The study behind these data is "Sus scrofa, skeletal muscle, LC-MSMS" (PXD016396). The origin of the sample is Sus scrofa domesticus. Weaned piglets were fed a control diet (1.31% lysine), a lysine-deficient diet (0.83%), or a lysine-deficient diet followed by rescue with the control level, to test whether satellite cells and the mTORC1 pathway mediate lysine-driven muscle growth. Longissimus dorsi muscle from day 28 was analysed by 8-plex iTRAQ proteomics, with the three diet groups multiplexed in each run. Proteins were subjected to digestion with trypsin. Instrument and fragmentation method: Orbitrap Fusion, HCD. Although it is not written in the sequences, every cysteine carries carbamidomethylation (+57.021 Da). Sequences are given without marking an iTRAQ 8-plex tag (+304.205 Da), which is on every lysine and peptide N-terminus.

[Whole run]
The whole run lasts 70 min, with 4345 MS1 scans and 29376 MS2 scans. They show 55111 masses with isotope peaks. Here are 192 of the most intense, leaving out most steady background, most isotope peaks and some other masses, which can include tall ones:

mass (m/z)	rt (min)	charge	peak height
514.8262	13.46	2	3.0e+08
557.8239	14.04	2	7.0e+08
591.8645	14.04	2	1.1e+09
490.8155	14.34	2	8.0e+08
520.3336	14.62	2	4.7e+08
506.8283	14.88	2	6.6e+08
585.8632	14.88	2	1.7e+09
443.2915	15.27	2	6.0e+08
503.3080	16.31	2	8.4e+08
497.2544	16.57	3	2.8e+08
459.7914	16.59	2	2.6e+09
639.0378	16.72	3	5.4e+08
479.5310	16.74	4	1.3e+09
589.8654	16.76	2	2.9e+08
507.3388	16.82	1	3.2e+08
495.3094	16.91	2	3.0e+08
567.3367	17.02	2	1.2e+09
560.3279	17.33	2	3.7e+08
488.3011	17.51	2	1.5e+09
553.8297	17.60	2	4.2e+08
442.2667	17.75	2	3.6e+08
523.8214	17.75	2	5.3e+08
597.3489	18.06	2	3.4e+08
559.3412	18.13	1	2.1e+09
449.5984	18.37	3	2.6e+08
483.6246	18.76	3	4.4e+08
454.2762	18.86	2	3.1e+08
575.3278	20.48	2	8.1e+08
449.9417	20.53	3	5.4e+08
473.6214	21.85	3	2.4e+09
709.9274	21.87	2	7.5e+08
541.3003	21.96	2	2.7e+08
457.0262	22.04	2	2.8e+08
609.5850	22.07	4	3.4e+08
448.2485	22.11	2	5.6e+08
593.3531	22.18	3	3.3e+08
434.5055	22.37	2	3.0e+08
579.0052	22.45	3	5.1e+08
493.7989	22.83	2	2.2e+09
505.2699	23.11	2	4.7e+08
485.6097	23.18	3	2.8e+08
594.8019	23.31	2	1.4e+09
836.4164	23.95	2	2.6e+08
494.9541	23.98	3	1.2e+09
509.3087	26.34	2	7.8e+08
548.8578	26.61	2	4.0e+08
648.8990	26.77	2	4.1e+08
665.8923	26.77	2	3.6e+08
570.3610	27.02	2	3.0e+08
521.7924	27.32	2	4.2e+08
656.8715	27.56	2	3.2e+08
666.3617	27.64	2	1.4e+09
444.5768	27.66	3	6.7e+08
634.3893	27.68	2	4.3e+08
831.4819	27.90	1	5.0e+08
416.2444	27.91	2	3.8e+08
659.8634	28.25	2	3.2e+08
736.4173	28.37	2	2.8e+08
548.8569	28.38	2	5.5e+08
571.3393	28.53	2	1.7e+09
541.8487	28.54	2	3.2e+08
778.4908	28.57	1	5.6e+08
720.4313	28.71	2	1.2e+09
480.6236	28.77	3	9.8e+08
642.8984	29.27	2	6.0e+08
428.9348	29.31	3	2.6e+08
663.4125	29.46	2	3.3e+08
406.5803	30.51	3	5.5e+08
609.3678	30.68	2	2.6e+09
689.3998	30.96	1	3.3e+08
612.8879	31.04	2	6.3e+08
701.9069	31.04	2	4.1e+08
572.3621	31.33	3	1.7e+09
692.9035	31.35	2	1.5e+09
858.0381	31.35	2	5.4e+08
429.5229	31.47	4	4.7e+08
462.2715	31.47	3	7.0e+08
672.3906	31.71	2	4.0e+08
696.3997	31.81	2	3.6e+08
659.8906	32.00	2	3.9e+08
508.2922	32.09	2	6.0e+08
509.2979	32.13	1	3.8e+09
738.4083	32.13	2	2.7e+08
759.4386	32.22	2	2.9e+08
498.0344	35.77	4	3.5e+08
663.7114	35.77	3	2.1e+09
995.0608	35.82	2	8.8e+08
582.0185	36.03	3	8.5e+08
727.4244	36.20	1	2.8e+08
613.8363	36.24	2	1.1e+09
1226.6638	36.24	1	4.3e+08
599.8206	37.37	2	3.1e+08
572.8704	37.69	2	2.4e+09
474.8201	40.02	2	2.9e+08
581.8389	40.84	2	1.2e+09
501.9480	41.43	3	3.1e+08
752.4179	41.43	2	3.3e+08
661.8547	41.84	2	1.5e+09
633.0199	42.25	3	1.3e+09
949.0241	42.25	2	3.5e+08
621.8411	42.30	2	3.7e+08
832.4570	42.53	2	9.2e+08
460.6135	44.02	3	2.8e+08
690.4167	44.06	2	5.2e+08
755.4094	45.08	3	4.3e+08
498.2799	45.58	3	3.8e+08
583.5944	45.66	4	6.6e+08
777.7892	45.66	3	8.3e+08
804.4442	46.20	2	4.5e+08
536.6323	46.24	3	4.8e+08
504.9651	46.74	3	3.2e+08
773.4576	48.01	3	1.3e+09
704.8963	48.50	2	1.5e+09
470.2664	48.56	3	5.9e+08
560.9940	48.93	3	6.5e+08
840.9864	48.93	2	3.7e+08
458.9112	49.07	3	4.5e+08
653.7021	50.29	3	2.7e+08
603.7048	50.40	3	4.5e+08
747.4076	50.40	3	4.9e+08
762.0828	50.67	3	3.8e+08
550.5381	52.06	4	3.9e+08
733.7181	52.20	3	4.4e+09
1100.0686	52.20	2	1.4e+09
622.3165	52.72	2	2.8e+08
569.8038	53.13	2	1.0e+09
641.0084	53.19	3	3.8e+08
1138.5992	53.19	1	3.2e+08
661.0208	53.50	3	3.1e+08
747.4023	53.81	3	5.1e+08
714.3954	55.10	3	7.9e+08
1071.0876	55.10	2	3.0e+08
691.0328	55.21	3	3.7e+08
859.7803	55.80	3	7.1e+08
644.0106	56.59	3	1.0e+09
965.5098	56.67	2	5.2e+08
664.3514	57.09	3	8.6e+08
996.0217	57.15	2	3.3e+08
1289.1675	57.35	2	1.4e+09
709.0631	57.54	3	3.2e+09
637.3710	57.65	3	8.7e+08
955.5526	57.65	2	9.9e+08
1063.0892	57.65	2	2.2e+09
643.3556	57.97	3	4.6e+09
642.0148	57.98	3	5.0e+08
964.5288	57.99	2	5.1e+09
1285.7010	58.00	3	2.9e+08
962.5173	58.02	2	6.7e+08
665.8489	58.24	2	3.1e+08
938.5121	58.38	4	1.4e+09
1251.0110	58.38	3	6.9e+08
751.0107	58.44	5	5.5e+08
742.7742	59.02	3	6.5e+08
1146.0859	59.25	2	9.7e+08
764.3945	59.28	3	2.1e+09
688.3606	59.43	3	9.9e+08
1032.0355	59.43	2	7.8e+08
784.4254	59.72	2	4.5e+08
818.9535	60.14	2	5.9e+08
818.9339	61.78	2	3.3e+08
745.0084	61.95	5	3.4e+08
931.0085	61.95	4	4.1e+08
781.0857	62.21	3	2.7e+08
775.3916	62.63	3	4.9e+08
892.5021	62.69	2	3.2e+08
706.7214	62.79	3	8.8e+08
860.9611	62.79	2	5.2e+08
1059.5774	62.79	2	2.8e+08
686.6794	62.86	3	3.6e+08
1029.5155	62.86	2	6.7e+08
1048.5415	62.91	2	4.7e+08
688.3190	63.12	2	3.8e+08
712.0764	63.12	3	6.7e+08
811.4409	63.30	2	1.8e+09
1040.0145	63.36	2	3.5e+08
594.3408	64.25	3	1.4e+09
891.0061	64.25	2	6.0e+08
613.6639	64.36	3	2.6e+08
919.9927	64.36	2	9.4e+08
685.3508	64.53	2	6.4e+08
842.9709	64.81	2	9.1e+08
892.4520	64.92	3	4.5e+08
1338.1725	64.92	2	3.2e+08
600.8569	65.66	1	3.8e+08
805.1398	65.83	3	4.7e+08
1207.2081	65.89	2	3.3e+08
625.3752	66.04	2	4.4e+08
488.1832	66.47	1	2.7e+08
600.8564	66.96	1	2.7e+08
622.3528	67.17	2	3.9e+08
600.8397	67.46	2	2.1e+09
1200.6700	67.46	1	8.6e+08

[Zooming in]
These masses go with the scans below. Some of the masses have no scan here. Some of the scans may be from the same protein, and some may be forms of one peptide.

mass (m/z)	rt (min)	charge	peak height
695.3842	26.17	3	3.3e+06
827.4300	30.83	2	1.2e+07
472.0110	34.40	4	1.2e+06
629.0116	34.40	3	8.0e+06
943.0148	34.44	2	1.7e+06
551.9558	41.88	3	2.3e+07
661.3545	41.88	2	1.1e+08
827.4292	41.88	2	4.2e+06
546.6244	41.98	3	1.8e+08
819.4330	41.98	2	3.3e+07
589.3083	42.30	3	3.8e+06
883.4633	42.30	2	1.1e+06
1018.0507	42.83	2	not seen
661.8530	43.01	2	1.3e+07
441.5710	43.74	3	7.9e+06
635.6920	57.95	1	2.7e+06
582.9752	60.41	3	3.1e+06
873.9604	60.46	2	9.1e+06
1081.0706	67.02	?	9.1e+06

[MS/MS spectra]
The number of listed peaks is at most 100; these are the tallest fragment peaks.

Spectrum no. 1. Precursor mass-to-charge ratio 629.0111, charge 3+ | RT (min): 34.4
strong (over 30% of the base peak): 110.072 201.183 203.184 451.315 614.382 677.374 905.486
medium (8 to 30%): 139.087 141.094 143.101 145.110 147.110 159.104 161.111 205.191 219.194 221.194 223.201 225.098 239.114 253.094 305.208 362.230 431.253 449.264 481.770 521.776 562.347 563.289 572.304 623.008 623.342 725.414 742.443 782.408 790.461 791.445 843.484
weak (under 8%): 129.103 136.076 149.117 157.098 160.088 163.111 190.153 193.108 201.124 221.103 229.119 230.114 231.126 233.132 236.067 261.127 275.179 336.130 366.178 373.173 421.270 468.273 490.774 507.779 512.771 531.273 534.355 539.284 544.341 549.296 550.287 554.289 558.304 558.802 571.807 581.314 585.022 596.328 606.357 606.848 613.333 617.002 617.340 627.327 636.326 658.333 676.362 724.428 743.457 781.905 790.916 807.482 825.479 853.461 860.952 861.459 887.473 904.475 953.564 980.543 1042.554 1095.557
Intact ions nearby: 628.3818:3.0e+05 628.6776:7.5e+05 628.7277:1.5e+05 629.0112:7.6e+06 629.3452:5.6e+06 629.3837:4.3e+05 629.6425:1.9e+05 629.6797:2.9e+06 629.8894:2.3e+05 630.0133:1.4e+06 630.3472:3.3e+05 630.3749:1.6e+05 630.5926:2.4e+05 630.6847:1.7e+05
Peaks accounted for:
y1	451.315
y2	614.382
y3	742.443
y4	843.484
y5	980.543
y5++	490.774
y6	1095.557
b1	362.230
b2	449.264
b3	562.347
b4	677.374
b5	790.461
b6	905.486
b7	1042.554
b7++	521.776
b8++	572.304
b9++	636.326
y3-H2O	724.428
y3-NH3	725.414
y4-H2O	825.479
y5-H2O++	481.770
y6-H2O++	539.284
b2-H2O	431.253
b3-H2O	544.341
b6-H2O	887.473
b7-H2O++	512.771
b8-H2O++	563.289
b9-H2O++	627.327
a2	421.270
a3	534.355
parent-H2O+++	623.008
parent-NH3+++	623.342
internal SI	201.124
internal HT-H2O	221.103
internal DH-CO	225.098
internal ID	229.119
internal TQ	230.114
internal HT	239.114
internal DH	253.094
internal IDH	366.178
imm(H)	110.072
imm(Y)	136.076
Possible peptides:
1. GSIDIDHTQYK (near certain)
From: Myosin-1 (MYH1, Q9TV61) (or a close relative)

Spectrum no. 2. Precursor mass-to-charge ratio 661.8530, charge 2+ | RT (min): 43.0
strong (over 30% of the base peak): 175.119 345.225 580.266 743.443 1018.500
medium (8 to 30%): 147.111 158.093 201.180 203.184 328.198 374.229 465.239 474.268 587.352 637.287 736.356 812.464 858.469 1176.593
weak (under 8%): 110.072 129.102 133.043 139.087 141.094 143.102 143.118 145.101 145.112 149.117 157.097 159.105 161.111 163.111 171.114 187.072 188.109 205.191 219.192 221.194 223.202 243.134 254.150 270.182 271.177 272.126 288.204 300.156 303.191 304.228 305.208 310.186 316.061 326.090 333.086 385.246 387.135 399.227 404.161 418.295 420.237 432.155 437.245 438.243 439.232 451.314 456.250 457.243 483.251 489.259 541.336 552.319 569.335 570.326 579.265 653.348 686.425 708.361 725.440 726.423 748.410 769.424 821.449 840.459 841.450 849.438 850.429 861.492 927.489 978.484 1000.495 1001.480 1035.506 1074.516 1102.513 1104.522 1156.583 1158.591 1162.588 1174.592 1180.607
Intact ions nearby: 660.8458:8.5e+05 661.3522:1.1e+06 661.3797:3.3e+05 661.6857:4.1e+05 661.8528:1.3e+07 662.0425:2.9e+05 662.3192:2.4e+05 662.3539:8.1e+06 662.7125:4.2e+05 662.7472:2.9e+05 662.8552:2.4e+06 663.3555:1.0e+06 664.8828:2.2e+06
Peaks accounted for:
y1	175.119
y2	288.204
y3	345.225
y4	474.268
y5	587.352
y6	686.425
y7	743.443
y8	858.469
b1	465.239
b2	580.266
b3	637.287
b4	736.356
b5	849.438
b6	978.484
b7	1035.506
y1-NH3	158.093
y2-NH3	271.177
y3-NH3	328.198
y4-H2O	456.250
y4-NH3	457.243
y5-H2O	569.335
y5-NH3	570.326
y7-H2O	725.440
y7-NH3	726.423
y8-H2O	840.459
y8-NH3	841.450
b7-NH3	1018.500
a1	437.245
a4	708.361
a5	821.449
parent-NH3++	653.348
internal GV-CO	129.102
internal GI-CO	143.118
internal GV	157.097
internal GI	171.114
internal EG	187.072
internal LE	243.134
internal GVL	270.182
internal N[Deamidated]GV	272.126
internal LEG	300.156
internal GVLE	399.227
imm(C(cam))	133.043
Possible peptides:
1. CN[Deamidated]GVLEGIR (near certain)
From: Myosin-1 (MYH1, Q9TV61) (or a close relative)

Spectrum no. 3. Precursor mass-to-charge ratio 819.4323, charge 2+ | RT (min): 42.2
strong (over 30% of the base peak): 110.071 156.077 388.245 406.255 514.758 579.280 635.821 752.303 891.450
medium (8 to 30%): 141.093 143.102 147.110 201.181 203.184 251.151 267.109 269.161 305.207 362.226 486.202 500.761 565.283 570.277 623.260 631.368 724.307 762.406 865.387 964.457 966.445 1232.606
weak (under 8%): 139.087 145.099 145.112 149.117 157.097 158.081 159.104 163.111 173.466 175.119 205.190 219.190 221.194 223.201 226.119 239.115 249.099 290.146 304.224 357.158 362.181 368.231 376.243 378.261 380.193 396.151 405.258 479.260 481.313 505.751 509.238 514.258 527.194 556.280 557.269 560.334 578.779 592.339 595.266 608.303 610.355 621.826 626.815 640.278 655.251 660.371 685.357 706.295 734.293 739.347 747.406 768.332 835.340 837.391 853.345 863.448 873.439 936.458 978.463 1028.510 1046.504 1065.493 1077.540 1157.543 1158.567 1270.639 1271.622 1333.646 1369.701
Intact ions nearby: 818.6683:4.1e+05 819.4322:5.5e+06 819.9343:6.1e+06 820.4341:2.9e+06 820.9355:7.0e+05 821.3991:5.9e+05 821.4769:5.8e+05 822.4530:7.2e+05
Peaks accounted for:
y1	156.077
y2	269.161
y3	368.231
y4	481.313
y5	610.355
y6	747.406
y11	1232.606
b1	406.255
b3	560.334
b4	631.368
b5	762.406
b6	891.450
b7	1028.510
b7++	514.758
b8	1157.543
b8++	579.280
b9	1270.639
b9++	635.821
b10	1369.701
b10++	685.357
y2-H2O	251.151
y5-H2O	592.339
b6-H2O	873.439
b7-H2O++	505.751
b8-H2O++	570.277
b9-H2O++	626.815
a1	378.261
internal PGA	226.119
internal EH-CO	239.115
internal EH-H2O	249.099
internal EH	267.109
internal PGAM	357.158
internal HEL-H2O	362.181
internal HEL	380.193
internal EHE	396.151
internal HELV	479.260
internal PGAME	486.202
internal PGAMEH	623.260
imm(H)	110.071
Possible peptides:
1. TPGAMEHELVLH (near certain)
From: Myosin-1 (MYH1, Q9TV61) (or a close relative)

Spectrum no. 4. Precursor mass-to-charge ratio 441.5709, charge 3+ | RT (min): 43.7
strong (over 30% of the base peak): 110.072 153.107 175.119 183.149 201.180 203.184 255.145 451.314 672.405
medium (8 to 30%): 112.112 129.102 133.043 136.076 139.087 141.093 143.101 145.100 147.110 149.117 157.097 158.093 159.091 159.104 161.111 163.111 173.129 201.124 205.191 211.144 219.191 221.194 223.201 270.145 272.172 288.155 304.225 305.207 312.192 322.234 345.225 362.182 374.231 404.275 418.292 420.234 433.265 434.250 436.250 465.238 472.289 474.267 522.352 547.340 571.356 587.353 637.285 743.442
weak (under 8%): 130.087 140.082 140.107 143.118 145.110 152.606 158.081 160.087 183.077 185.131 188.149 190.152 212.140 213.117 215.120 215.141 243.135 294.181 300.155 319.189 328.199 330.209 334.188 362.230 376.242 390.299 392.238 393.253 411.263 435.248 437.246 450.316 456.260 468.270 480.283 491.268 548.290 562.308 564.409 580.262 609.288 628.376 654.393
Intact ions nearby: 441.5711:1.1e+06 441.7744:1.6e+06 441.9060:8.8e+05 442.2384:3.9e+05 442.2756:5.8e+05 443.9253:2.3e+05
Same neutral mass as scan 2, at another charge. Recurring here: that scan's b1, b2, b3, y1, y3, y4, y5 and y7.
Peaks accounted for:
y1	175.119
y3	345.225
y4	474.267
y5	587.353
y5++	294.181
y7	743.442
b1	465.238
b2	580.262
b3	637.285
y1-NH3	158.093
y3-NH3	328.199
y4-H2O	456.260
a1	437.246
a3	609.288
imm(C(cam))	133.043
Possible peptides:
1. CN[Deamidated]GVLEGIR (very likely)
From: Myosin-1 (MYH1, Q9TV61) (or a close relative)

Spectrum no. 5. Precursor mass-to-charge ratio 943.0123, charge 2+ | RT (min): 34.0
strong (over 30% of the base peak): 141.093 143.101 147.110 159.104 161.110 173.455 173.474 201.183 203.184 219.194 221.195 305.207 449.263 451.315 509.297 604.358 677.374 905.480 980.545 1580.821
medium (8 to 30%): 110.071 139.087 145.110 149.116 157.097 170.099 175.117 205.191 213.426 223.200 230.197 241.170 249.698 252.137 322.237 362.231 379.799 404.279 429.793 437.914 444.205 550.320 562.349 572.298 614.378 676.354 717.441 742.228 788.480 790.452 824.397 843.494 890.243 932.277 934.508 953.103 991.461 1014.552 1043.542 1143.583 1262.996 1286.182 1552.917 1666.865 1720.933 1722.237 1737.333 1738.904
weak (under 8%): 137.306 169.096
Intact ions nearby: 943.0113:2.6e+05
The same neutral mass as scan 1, at another charge and at about the same time. Recurring here: scan 1's b4, b5, b6, b8++, y1, y2, y4 and y5.
Peaks accounted for:
y1	451.315
y2	614.378
y4	843.494
y5	980.545
b1	362.231
b2	449.263
b3	562.349
b4	677.374
b5	790.452
b6	905.480
b8	1143.583
b8++	572.298
parent-NH3++	934.508
imm(H)	110.071
Possible peptides:
1. GSIDIDHTQYK (near certain)
From: Myosin-1 (MYH1, Q9TV61) (or a close relative)

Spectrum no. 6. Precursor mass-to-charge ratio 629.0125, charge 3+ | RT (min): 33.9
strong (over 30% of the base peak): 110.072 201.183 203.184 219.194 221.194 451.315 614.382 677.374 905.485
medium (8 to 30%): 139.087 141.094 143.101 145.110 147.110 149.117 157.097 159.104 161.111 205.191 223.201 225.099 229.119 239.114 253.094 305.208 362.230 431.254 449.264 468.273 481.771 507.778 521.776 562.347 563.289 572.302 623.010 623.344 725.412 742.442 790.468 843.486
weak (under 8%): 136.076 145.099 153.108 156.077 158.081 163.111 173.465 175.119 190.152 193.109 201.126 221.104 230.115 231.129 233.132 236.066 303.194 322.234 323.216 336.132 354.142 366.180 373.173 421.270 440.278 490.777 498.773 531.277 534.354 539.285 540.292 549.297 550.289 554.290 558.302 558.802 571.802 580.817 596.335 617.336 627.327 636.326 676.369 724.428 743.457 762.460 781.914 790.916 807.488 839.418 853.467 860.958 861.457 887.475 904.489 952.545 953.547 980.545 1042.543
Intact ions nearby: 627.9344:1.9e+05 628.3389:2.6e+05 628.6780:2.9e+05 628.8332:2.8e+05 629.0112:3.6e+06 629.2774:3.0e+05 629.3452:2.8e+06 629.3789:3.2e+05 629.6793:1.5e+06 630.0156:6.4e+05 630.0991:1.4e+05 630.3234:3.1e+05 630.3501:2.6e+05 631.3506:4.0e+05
The same precursor as scan 1 and at about the same time. Recurring here: that scan's b8++, b9++, y1, y2, y3, y4, y5 and y5++.
Peaks accounted for:
y1	451.315
y2	614.382
y3	742.442
y4	843.486
y5	980.545
y5++	490.777
b1	362.230
b2	449.264
b3	562.347
b4	677.374
b5	790.468
b6	905.485
b7	1042.543
b7++	521.776
b8++	572.302
b9++	636.326
y3-H2O	724.428
y3-NH3	725.412
y5-H2O++	481.771
y6-H2O++	539.285
b2-H2O	431.254
b6-H2O	887.475
b8-H2O++	563.289
b9-H2O++	627.327
a2	421.270
a3	534.354
a5	762.460
parent-H2O+++	623.010
parent-NH3+++	623.344
internal HT-H2O	221.104
internal DH-CO	225.099
internal ID	229.119
internal HT	239.114
internal DH	253.094
internal DHT-H2O	336.132
internal DHT	354.142
imm(H)	110.072
imm(Y)	136.076
Possible peptides:
1. GSIDIDHTQYK (near certain)
From: Myosin-1 (MYH1, Q9TV61) (or a close relative)

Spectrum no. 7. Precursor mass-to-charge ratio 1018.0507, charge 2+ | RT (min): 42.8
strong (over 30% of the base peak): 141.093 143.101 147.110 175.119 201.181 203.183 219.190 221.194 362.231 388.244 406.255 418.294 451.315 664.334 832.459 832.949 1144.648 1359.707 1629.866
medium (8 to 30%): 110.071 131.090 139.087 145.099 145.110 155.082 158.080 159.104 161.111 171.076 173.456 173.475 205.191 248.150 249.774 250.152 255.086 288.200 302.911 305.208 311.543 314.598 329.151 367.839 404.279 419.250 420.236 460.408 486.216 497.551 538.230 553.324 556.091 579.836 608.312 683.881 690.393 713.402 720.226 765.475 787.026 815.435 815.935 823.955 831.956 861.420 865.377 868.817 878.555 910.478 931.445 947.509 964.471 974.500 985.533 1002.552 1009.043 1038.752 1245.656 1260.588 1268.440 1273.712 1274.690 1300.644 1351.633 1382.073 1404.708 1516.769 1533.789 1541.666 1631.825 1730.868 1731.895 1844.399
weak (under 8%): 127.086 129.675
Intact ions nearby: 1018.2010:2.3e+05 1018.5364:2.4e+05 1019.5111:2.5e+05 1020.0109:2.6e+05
Compared with scan 3, this peptide measures about 397.24 Da heavier. Recurring here: scan 3's b1. Shifted by that mass: that scan's y1 to 553.324 (y4 here), y3 to 765.475 (y6 here), y4 to 878.555 (y7 here), y6 to 1144.648 (y9 here), y11 to 1629.866 (y14 here).
Peaks accounted for:
y1	175.119
y2	288.200
y4	553.324
y6	765.475
y7	878.555
y9	1144.648
y10	1273.712
y14	1629.866
y14++	815.435
b1	406.255
b13-NH3	1730.868
parent-H2O++	1009.043
imm(H)	110.071
y14++ isotope	815.935
Possible peptides:
1. TPGAMEHELVLHQLR (near certain)
From: Myosin-1 (MYH1, Q9TV61) (or a close relative)

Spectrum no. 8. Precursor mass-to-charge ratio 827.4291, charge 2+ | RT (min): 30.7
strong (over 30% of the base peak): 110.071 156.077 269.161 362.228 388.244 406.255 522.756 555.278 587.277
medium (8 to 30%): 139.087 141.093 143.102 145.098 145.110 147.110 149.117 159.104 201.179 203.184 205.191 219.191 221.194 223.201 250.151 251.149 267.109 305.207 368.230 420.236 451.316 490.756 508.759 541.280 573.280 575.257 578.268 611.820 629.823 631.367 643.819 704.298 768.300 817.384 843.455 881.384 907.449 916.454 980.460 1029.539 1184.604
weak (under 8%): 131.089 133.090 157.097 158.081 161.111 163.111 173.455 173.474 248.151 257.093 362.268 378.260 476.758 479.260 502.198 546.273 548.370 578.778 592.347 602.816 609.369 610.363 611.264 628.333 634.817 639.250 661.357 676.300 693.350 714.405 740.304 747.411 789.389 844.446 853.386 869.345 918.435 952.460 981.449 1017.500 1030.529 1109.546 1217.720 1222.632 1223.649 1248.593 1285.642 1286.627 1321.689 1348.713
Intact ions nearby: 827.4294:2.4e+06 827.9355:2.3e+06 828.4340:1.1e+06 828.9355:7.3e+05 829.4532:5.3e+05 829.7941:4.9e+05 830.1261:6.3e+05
Compared with scan 3, the neutral mass is about 15.99 Da heavier. Recurring here: that scan's b1, b4, y1, y2, y3, y5 and y6. Moved by the same mass, divided by the ion's charge: that scan's b6 to 907.449, b7++ to 522.756, b8++ to 587.277, b9 to 1286.627, b9++ to 643.819.
Peaks accounted for:
y1	156.077
y2	269.161
y3	368.230
y5	610.363
y6	747.411
y11	1248.593
b1	406.255
b4	631.367
b6	907.449
b7++	522.756
b8++	587.277
b9	1286.627
b9++	643.819
b10++	693.350
y2-H2O	251.149
y5-H2O	592.347
y9-CH4SO	1030.529
y11-CH4SO	1184.604
b5-CH4SO	714.405
b8-CH4SO	1109.546
b8-H2O++	578.268
b9-CH4SO	1222.632
b9-H2O++	634.817
a1	378.260
internal HELV	479.260
internal PGAM[Oxidation]E	502.198
internal PGAM[Oxidation]EH	639.250
imm(H)	110.071
Possible peptides:
1. TPGAM[Oxidation]EHELVLH (likely)
2. TP[Oxidation]GAMEHELVLH (long shot)
From: Myosin-1 (MYH1, Q9TV61) (or a close relative)

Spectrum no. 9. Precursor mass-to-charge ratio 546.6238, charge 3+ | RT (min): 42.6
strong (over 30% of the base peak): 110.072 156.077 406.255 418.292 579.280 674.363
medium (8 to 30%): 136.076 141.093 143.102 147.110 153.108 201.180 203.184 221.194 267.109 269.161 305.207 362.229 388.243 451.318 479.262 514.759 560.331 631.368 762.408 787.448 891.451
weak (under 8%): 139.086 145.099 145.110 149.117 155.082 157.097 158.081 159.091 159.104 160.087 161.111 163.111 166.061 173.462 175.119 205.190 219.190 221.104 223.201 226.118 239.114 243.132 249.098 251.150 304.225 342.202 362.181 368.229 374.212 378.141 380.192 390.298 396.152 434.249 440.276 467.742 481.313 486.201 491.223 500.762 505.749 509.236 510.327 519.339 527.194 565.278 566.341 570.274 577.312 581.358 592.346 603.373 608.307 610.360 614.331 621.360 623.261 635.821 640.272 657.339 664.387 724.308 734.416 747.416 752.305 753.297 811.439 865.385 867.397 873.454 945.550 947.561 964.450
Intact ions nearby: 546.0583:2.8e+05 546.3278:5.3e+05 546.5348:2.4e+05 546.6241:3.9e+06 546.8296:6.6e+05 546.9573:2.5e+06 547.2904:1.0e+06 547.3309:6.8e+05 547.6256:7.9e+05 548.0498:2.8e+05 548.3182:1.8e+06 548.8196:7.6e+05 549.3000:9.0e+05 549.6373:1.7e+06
Same neutral mass as scan 3, in a different charge state and at about the same time. Recurring here: that scan's b8++, b9++, y1, y2, y3, y4, y5 and y6.
Peaks accounted for:
y1	156.077
y2	269.161
y3	368.229
y4	481.313
y5	610.360
y6	747.416
y6++	374.212
b1	406.255
b3	560.331
b4	631.368
b5	762.408
b6	891.451
b7++	514.759
b8++	579.280
b9++	635.821
y2-H2O	251.150
y5-H2O	592.346
b6-H2O	873.454
b7-H2O++	505.749
b8-H2O++	570.274
a4	603.373
a5	734.416
internal PG	155.082
internal PGA	226.118
internal EH-CO	239.114
internal EL	243.132
internal EH-H2O	249.098
internal EH	267.109
internal ELV	342.202
internal HEL-H2O	362.181
internal EHE-H2O	378.141
internal HEL	380.192
internal EHE	396.152
internal HELV	479.262
internal PGAME	486.201
internal EHEL	509.236
internal MEHE	527.194
internal PGAMEH	623.261
imm(H)	110.072
Possible peptides:
1. TPGAMEHELVLH (near certain)
From: Myosin-1 (MYH1, Q9TV61) (or a close relative)

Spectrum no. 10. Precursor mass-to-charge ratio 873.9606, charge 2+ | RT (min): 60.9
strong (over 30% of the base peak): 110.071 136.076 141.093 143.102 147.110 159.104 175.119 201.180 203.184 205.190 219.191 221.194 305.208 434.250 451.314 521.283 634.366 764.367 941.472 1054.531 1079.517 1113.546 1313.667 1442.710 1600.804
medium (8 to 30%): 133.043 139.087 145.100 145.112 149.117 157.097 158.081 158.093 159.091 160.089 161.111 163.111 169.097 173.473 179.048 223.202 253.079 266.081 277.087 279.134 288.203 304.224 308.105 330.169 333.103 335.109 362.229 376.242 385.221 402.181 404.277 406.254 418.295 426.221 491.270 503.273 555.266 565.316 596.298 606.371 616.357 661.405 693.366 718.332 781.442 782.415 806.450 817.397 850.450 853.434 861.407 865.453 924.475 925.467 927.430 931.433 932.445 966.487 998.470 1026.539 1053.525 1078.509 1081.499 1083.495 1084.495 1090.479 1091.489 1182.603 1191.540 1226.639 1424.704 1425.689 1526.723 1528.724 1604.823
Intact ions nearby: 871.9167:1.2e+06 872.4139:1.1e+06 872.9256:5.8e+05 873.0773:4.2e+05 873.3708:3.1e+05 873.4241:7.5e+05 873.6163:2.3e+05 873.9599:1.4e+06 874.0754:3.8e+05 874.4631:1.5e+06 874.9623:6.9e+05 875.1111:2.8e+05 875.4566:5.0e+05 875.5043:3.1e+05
Peaks accounted for:
y1	175.119
y2	288.203
y4	565.316
y5	693.366
y6	806.450
y7	966.487
y8	1113.546
y9	1226.639
y10	1313.667
b1	434.250
b2	521.283
b3	634.366
b4	781.442
b5	941.472
b7	1182.603
y1-NH3	158.093
y3-NH3	385.221
b2-H2O	503.273
b3-H2O	616.357
b9-NH3	1442.710
a1	406.254
a3	606.371
parent-NH3++	865.453
internal CIQ	402.181
imm(C(cam))	133.043
imm(Y)	136.076
Possible peptides:
1. ESIFCIQYNIR (near certain)
From: Myosin-1 (MYH1, Q9TV61) (or a close relative)

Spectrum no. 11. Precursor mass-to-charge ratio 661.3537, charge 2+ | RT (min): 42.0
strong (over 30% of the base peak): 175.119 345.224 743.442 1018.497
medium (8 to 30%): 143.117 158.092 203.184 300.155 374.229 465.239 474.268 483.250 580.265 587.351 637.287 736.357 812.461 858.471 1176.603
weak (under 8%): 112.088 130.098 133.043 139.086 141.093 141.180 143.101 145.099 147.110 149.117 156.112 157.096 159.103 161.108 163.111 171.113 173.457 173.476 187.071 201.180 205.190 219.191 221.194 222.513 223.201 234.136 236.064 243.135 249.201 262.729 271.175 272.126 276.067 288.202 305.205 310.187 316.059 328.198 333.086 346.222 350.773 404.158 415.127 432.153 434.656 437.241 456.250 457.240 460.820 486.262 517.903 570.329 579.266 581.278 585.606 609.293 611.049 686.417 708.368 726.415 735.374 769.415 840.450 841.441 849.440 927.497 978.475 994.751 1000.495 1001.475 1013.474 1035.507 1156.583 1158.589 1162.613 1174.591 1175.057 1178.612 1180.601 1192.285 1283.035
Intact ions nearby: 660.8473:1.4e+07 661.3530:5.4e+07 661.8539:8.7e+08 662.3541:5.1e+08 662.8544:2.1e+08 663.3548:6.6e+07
Against scan 4, this peptide measures about 1.00 Da lighter. Shared peaks include that scan's b1, y1, y3, y4, y5 and y7.
Peaks accounted for:
y1	175.119
y2	288.202
y3	345.224
y4	474.268
y5	587.351
y6	686.417
y7	743.442
b1	465.239
b4	735.374
y1-NH3	158.092
y2-NH3	271.175
y3-NH3	328.198
y4-H2O	456.250
y4-NH3	457.240
y5-NH3	570.329
y7-NH3	726.415
y8-NH3	840.450
internal LEG	300.155
imm(R-NH3)	112.088
imm(C(cam))	133.043
Possible peptides:
1. CNGVLEGIR (very likely)
From: Myosin-1 (MYH1, Q9TV61) (or a close relative)

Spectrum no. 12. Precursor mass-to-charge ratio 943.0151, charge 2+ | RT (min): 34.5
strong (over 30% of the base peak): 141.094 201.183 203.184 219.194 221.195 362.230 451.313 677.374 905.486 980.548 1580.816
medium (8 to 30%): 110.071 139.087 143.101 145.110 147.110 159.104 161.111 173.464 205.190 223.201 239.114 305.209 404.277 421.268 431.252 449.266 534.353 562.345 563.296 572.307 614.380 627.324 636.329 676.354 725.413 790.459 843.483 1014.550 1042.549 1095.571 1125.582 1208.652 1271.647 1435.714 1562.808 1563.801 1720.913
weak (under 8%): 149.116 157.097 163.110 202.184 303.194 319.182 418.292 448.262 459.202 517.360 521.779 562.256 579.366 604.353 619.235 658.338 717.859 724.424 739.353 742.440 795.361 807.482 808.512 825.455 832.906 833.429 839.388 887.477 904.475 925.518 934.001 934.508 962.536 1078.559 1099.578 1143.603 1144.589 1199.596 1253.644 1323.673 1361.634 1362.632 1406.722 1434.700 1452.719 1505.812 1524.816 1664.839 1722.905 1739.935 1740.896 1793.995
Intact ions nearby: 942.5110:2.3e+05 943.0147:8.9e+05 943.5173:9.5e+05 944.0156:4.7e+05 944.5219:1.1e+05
The same neutral mass as scan 6, at another charge. Recurring here: that scan's b7++, b8++, b9++, y1, y2, y3, y4 and y5.
Peaks accounted for:
y1	451.313
y2	614.380
y3	742.440
y4	843.483
y5	980.548
y6	1095.571
y7	1208.652
y8	1323.673
b1	362.230
b2	449.266
b3	562.345
b4	677.374
b5	790.459
b6	905.486
b7	1042.549
b7++	521.779
b8	1143.603
b8++	572.307
b9	1271.647
b9++	636.329
b10	1434.700
b10++	717.859
y3-H2O	724.424
y3-NH3	725.413
y5-H2O	962.536
y6-NH3	1078.559
y10-H2O	1505.812
b2-H2O	431.252
b6-H2O	887.477
b8-H2O	1125.582
b8-H2O++	563.296
b9-H2O	1253.644
b9-H2O++	627.324
a2	421.268
a3	534.353
a7	1014.550
a10	1406.722
parent-H2O++	934.001
parent-NH3++	934.508
internal HT	239.114
imm(H)	110.071
b10 isotope	1435.714
Possible peptides:
1. GSIDIDHTQYK (near certain)
From: Myosin-1 (MYH1, Q9TV61) (or a close relative)

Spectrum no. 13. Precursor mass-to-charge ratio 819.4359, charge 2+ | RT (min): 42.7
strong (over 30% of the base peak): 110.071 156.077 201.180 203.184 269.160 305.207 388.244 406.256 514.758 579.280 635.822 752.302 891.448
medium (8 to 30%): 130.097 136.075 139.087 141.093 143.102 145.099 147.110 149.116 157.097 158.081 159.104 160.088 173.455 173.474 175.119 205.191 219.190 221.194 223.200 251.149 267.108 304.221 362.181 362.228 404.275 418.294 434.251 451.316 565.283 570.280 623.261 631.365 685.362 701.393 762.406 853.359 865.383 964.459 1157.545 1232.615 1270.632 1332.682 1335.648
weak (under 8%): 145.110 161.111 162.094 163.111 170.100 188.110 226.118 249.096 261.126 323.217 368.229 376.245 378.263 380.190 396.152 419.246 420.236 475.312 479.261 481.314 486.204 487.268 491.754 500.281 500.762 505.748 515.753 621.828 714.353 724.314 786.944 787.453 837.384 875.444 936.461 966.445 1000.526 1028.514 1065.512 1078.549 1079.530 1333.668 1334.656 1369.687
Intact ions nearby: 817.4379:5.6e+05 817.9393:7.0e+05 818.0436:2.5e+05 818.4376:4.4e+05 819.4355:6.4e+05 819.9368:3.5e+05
The same precursor as scan 3 and at about the same time. The peaks in common include that scan's b9++, b10, b10++, y1, y2, y3, y4 and y11.
Peaks accounted for:
y1	156.077
y2	269.160
y3	368.229
y4	481.314
y9	1078.549
y11	1232.615
b1	406.256
b4	631.365
b5	762.406
b6	891.448
b7	1028.514
b7++	514.758
b8	1157.545
b8++	579.280
b9	1270.632
b9++	635.822
b10	1369.687
b10++	685.362
y2-H2O	251.149
b7-H2O++	505.748
b8-H2O++	570.280
a1	378.263
a2	475.312
internal PGA	226.118
internal HEL-H2O	362.181
internal HEL	380.190
internal EHE	396.152
internal HELV	479.261
internal PGAMEH	623.261
imm(H)	110.071
Possible peptides:
1. TPGAMEHELVLH (near certain)
From: Myosin-1 (MYH1, Q9TV61) (or a close relative)

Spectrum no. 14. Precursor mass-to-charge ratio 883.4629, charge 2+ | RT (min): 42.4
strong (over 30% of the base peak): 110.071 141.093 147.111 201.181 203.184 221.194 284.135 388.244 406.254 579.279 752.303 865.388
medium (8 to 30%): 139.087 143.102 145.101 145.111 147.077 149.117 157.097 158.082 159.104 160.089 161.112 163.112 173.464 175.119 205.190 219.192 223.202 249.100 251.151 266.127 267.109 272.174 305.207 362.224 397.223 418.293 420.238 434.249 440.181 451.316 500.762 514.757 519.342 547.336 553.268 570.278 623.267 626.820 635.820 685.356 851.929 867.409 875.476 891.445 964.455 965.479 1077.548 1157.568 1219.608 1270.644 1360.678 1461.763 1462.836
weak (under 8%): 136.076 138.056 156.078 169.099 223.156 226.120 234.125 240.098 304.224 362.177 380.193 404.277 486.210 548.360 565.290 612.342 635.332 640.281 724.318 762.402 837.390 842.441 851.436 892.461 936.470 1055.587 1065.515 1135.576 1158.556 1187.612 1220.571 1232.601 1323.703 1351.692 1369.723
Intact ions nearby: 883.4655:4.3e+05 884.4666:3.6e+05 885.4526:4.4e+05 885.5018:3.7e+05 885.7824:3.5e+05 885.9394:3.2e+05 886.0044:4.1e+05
Compared with scan 13, the neutral mass is about 128.05 Da heavier. The peaks in common include scan 13's b5, b6, b7++, b8, b8++, b9, b9++ and b10++. Moved by the same mass: that scan's y1 to 284.135 (y2 here), y2 to 397.223 (y3 here), y11 to 1360.678 (y12 here).
Peaks accounted for:
y1	147.077
y2	284.135
y3	397.223
y7	875.476
y9	1135.576
y12	1360.678
b1	406.254
b5	762.402
b6	891.445
b7++	514.757
b8	1157.568
b8++	579.279
b9	1270.644
b9++	635.820
b10	1369.723
b10++	685.356
y2-H2O	266.127
y2-NH3	267.109
y3-NH3	380.193
b8-H2O++	570.278
b9-H2O++	626.820
b10-H2O	1351.692
internal PGA	226.120
imm(H)	110.071
Possible peptides:
1. TPGAMEHELVLHQ (near certain)
From: Myosin-1 (MYH1, Q9TV61) (or a close relative)

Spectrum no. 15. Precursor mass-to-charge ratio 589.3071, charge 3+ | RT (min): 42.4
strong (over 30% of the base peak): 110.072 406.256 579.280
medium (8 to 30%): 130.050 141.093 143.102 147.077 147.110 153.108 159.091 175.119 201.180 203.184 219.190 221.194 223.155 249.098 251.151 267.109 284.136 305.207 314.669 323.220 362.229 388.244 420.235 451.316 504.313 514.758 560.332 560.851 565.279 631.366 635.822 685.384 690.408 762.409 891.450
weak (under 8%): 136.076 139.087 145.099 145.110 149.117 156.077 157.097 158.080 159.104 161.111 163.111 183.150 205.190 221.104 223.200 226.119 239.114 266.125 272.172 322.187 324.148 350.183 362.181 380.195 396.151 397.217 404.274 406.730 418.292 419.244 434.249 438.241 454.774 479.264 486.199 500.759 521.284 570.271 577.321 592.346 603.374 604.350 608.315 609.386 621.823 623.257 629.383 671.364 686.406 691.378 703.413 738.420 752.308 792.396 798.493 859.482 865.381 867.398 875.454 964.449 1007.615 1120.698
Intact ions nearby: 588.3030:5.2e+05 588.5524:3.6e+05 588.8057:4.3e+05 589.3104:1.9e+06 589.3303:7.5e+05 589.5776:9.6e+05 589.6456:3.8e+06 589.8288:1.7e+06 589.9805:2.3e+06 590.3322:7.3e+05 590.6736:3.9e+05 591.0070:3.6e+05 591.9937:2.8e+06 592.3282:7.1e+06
Same neutral mass as scan 14, in a different charge state and at about the same time. Shared peaks include that scan's b5, b6, b7++, b8++, b9++, y1, y2 and y3.
Peaks accounted for:
y1	147.077
y2	284.136
y3	397.217
y7++	438.241
b1	406.256
b3	560.332
b4	631.366
b5	762.409
b6	891.450
b7++	514.758
b8++	579.280
b9++	635.822
y1-NH3	130.050
y2-H2O	266.125
y2-NH3	267.109
y3-NH3	380.195
y4-NH3	479.264
y5-NH3	592.346
b8-H2O++	570.271
a4	603.374
internal LH-CO	223.155
internal PGA	226.119
internal LH	251.151
internal EHE	396.151
internal PGAME	486.199
internal PGAMEH	623.257
imm(H)	110.072
Possible peptides:
1. TPGAMEHELVLHQ (near certain)
From: Myosin-1 (MYH1, Q9TV61) (or a close relative)

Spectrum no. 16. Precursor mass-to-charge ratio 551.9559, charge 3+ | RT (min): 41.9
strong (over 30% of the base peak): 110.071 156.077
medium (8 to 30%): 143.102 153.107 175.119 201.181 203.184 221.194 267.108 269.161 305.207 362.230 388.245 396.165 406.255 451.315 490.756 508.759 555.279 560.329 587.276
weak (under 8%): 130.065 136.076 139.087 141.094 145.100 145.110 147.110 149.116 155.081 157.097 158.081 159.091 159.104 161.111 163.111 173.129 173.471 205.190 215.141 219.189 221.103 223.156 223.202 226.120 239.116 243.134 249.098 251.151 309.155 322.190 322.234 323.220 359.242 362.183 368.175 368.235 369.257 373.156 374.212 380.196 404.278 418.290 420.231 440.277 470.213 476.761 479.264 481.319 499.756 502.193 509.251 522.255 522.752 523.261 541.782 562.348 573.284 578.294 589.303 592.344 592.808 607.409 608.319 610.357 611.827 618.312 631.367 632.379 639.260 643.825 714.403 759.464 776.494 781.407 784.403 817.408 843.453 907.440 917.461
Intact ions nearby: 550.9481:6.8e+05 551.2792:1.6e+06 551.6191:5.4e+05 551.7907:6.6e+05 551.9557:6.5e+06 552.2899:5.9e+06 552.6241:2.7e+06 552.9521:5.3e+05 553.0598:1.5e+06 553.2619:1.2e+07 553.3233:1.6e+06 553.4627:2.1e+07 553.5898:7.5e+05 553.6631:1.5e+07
Against scan 13, this peptide measures about 15.99 Da heavier. Recurring here: scan 13's b1, b4, y1, y2, y3 and y4. Shifted by that mass, divided by the ion's charge: that scan's b6 to 907.440, b7++ to 522.752, b8++ to 587.276, b9++ to 643.825.
Peaks accounted for:
y1	156.077
y2	269.161
y3	368.235
y4	481.319
y5	610.357
y6++	374.212
b1	406.255
b3	560.329
b4	631.367
b6	907.440
b7++	522.752
b8++	587.276
b9++	643.825
y2-H2O	251.151
y5-H2O	592.344
b6-CH4SO	843.453
internal PG	155.081
internal EL-CO	215.141
internal PGA	226.120
internal EH-CO	239.116
internal EL	243.134
internal EH-H2O	249.098
internal EH	267.108
internal HEL-H2O	362.183
internal PGAM[Oxidation]	373.156
internal HEL	380.196
internal HELV	479.264
internal PGAM[Oxidation]E	502.193
internal PGAM[Oxidation]EH	639.260
imm(H)	110.071
Possible peptides:
1. TPGAM[Oxidation]EHELVLH (near certain)
From: Myosin-1 (MYH1, Q9TV61) (or a close relative)

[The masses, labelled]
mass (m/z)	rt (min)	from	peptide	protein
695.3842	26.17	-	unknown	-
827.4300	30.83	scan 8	TPGAM[Oxidation]EHELVLH (site uncertain)	MYH1 (or a close relative)
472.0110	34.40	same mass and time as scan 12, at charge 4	GSIDIDHTQYK	MYH1 (or a close relative)
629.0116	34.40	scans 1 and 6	GSIDIDHTQYK	MYH1 (or a close relative)
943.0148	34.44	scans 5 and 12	GSIDIDHTQYK	MYH1 (or a close relative)
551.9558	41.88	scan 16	TPGAM[Oxidation]EHELVLH	MYH1 (or a close relative)
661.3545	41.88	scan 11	CNGVLEGIR	MYH1 (or a close relative)
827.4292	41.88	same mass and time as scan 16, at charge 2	TPGAM[Oxidation]EHELVLH	MYH1 (or a close relative)
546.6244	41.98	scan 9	TPGAMEHELVLH	MYH1 (or a close relative)
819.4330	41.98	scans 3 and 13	TPGAMEHELVLH	MYH1 (or a close relative)
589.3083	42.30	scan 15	TPGAMEHELVLHQ	MYH1 (or a close relative)
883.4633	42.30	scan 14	TPGAMEHELVLHQ	MYH1 (or a close relative)
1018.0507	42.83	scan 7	TPGAMEHELVLHQLR	MYH1 (or a close relative)
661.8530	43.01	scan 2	CN[Deamidated]GVLEGIR	MYH1 (or a close relative)
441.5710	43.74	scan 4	CN[Deamidated]GVLEGIR	MYH1 (or a close relative)
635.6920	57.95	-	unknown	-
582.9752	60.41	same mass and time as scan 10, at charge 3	ESIFCIQYNIR	MYH1 (or a close relative)
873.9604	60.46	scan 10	ESIFCIQYNIR	MYH1 (or a close relative)
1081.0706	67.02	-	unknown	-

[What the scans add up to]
- Scans 1, 2, 3, 4, 5, 6, 7, 8, 9, 10, 11, 12, 13, 14, 15 and 16: 6 peptides of Myosin-1 (MYH1, Q9TV61). These scans cover residues 684-707, 751-761 and 813-823 of its 1939 residues. Each could also come from a close relative.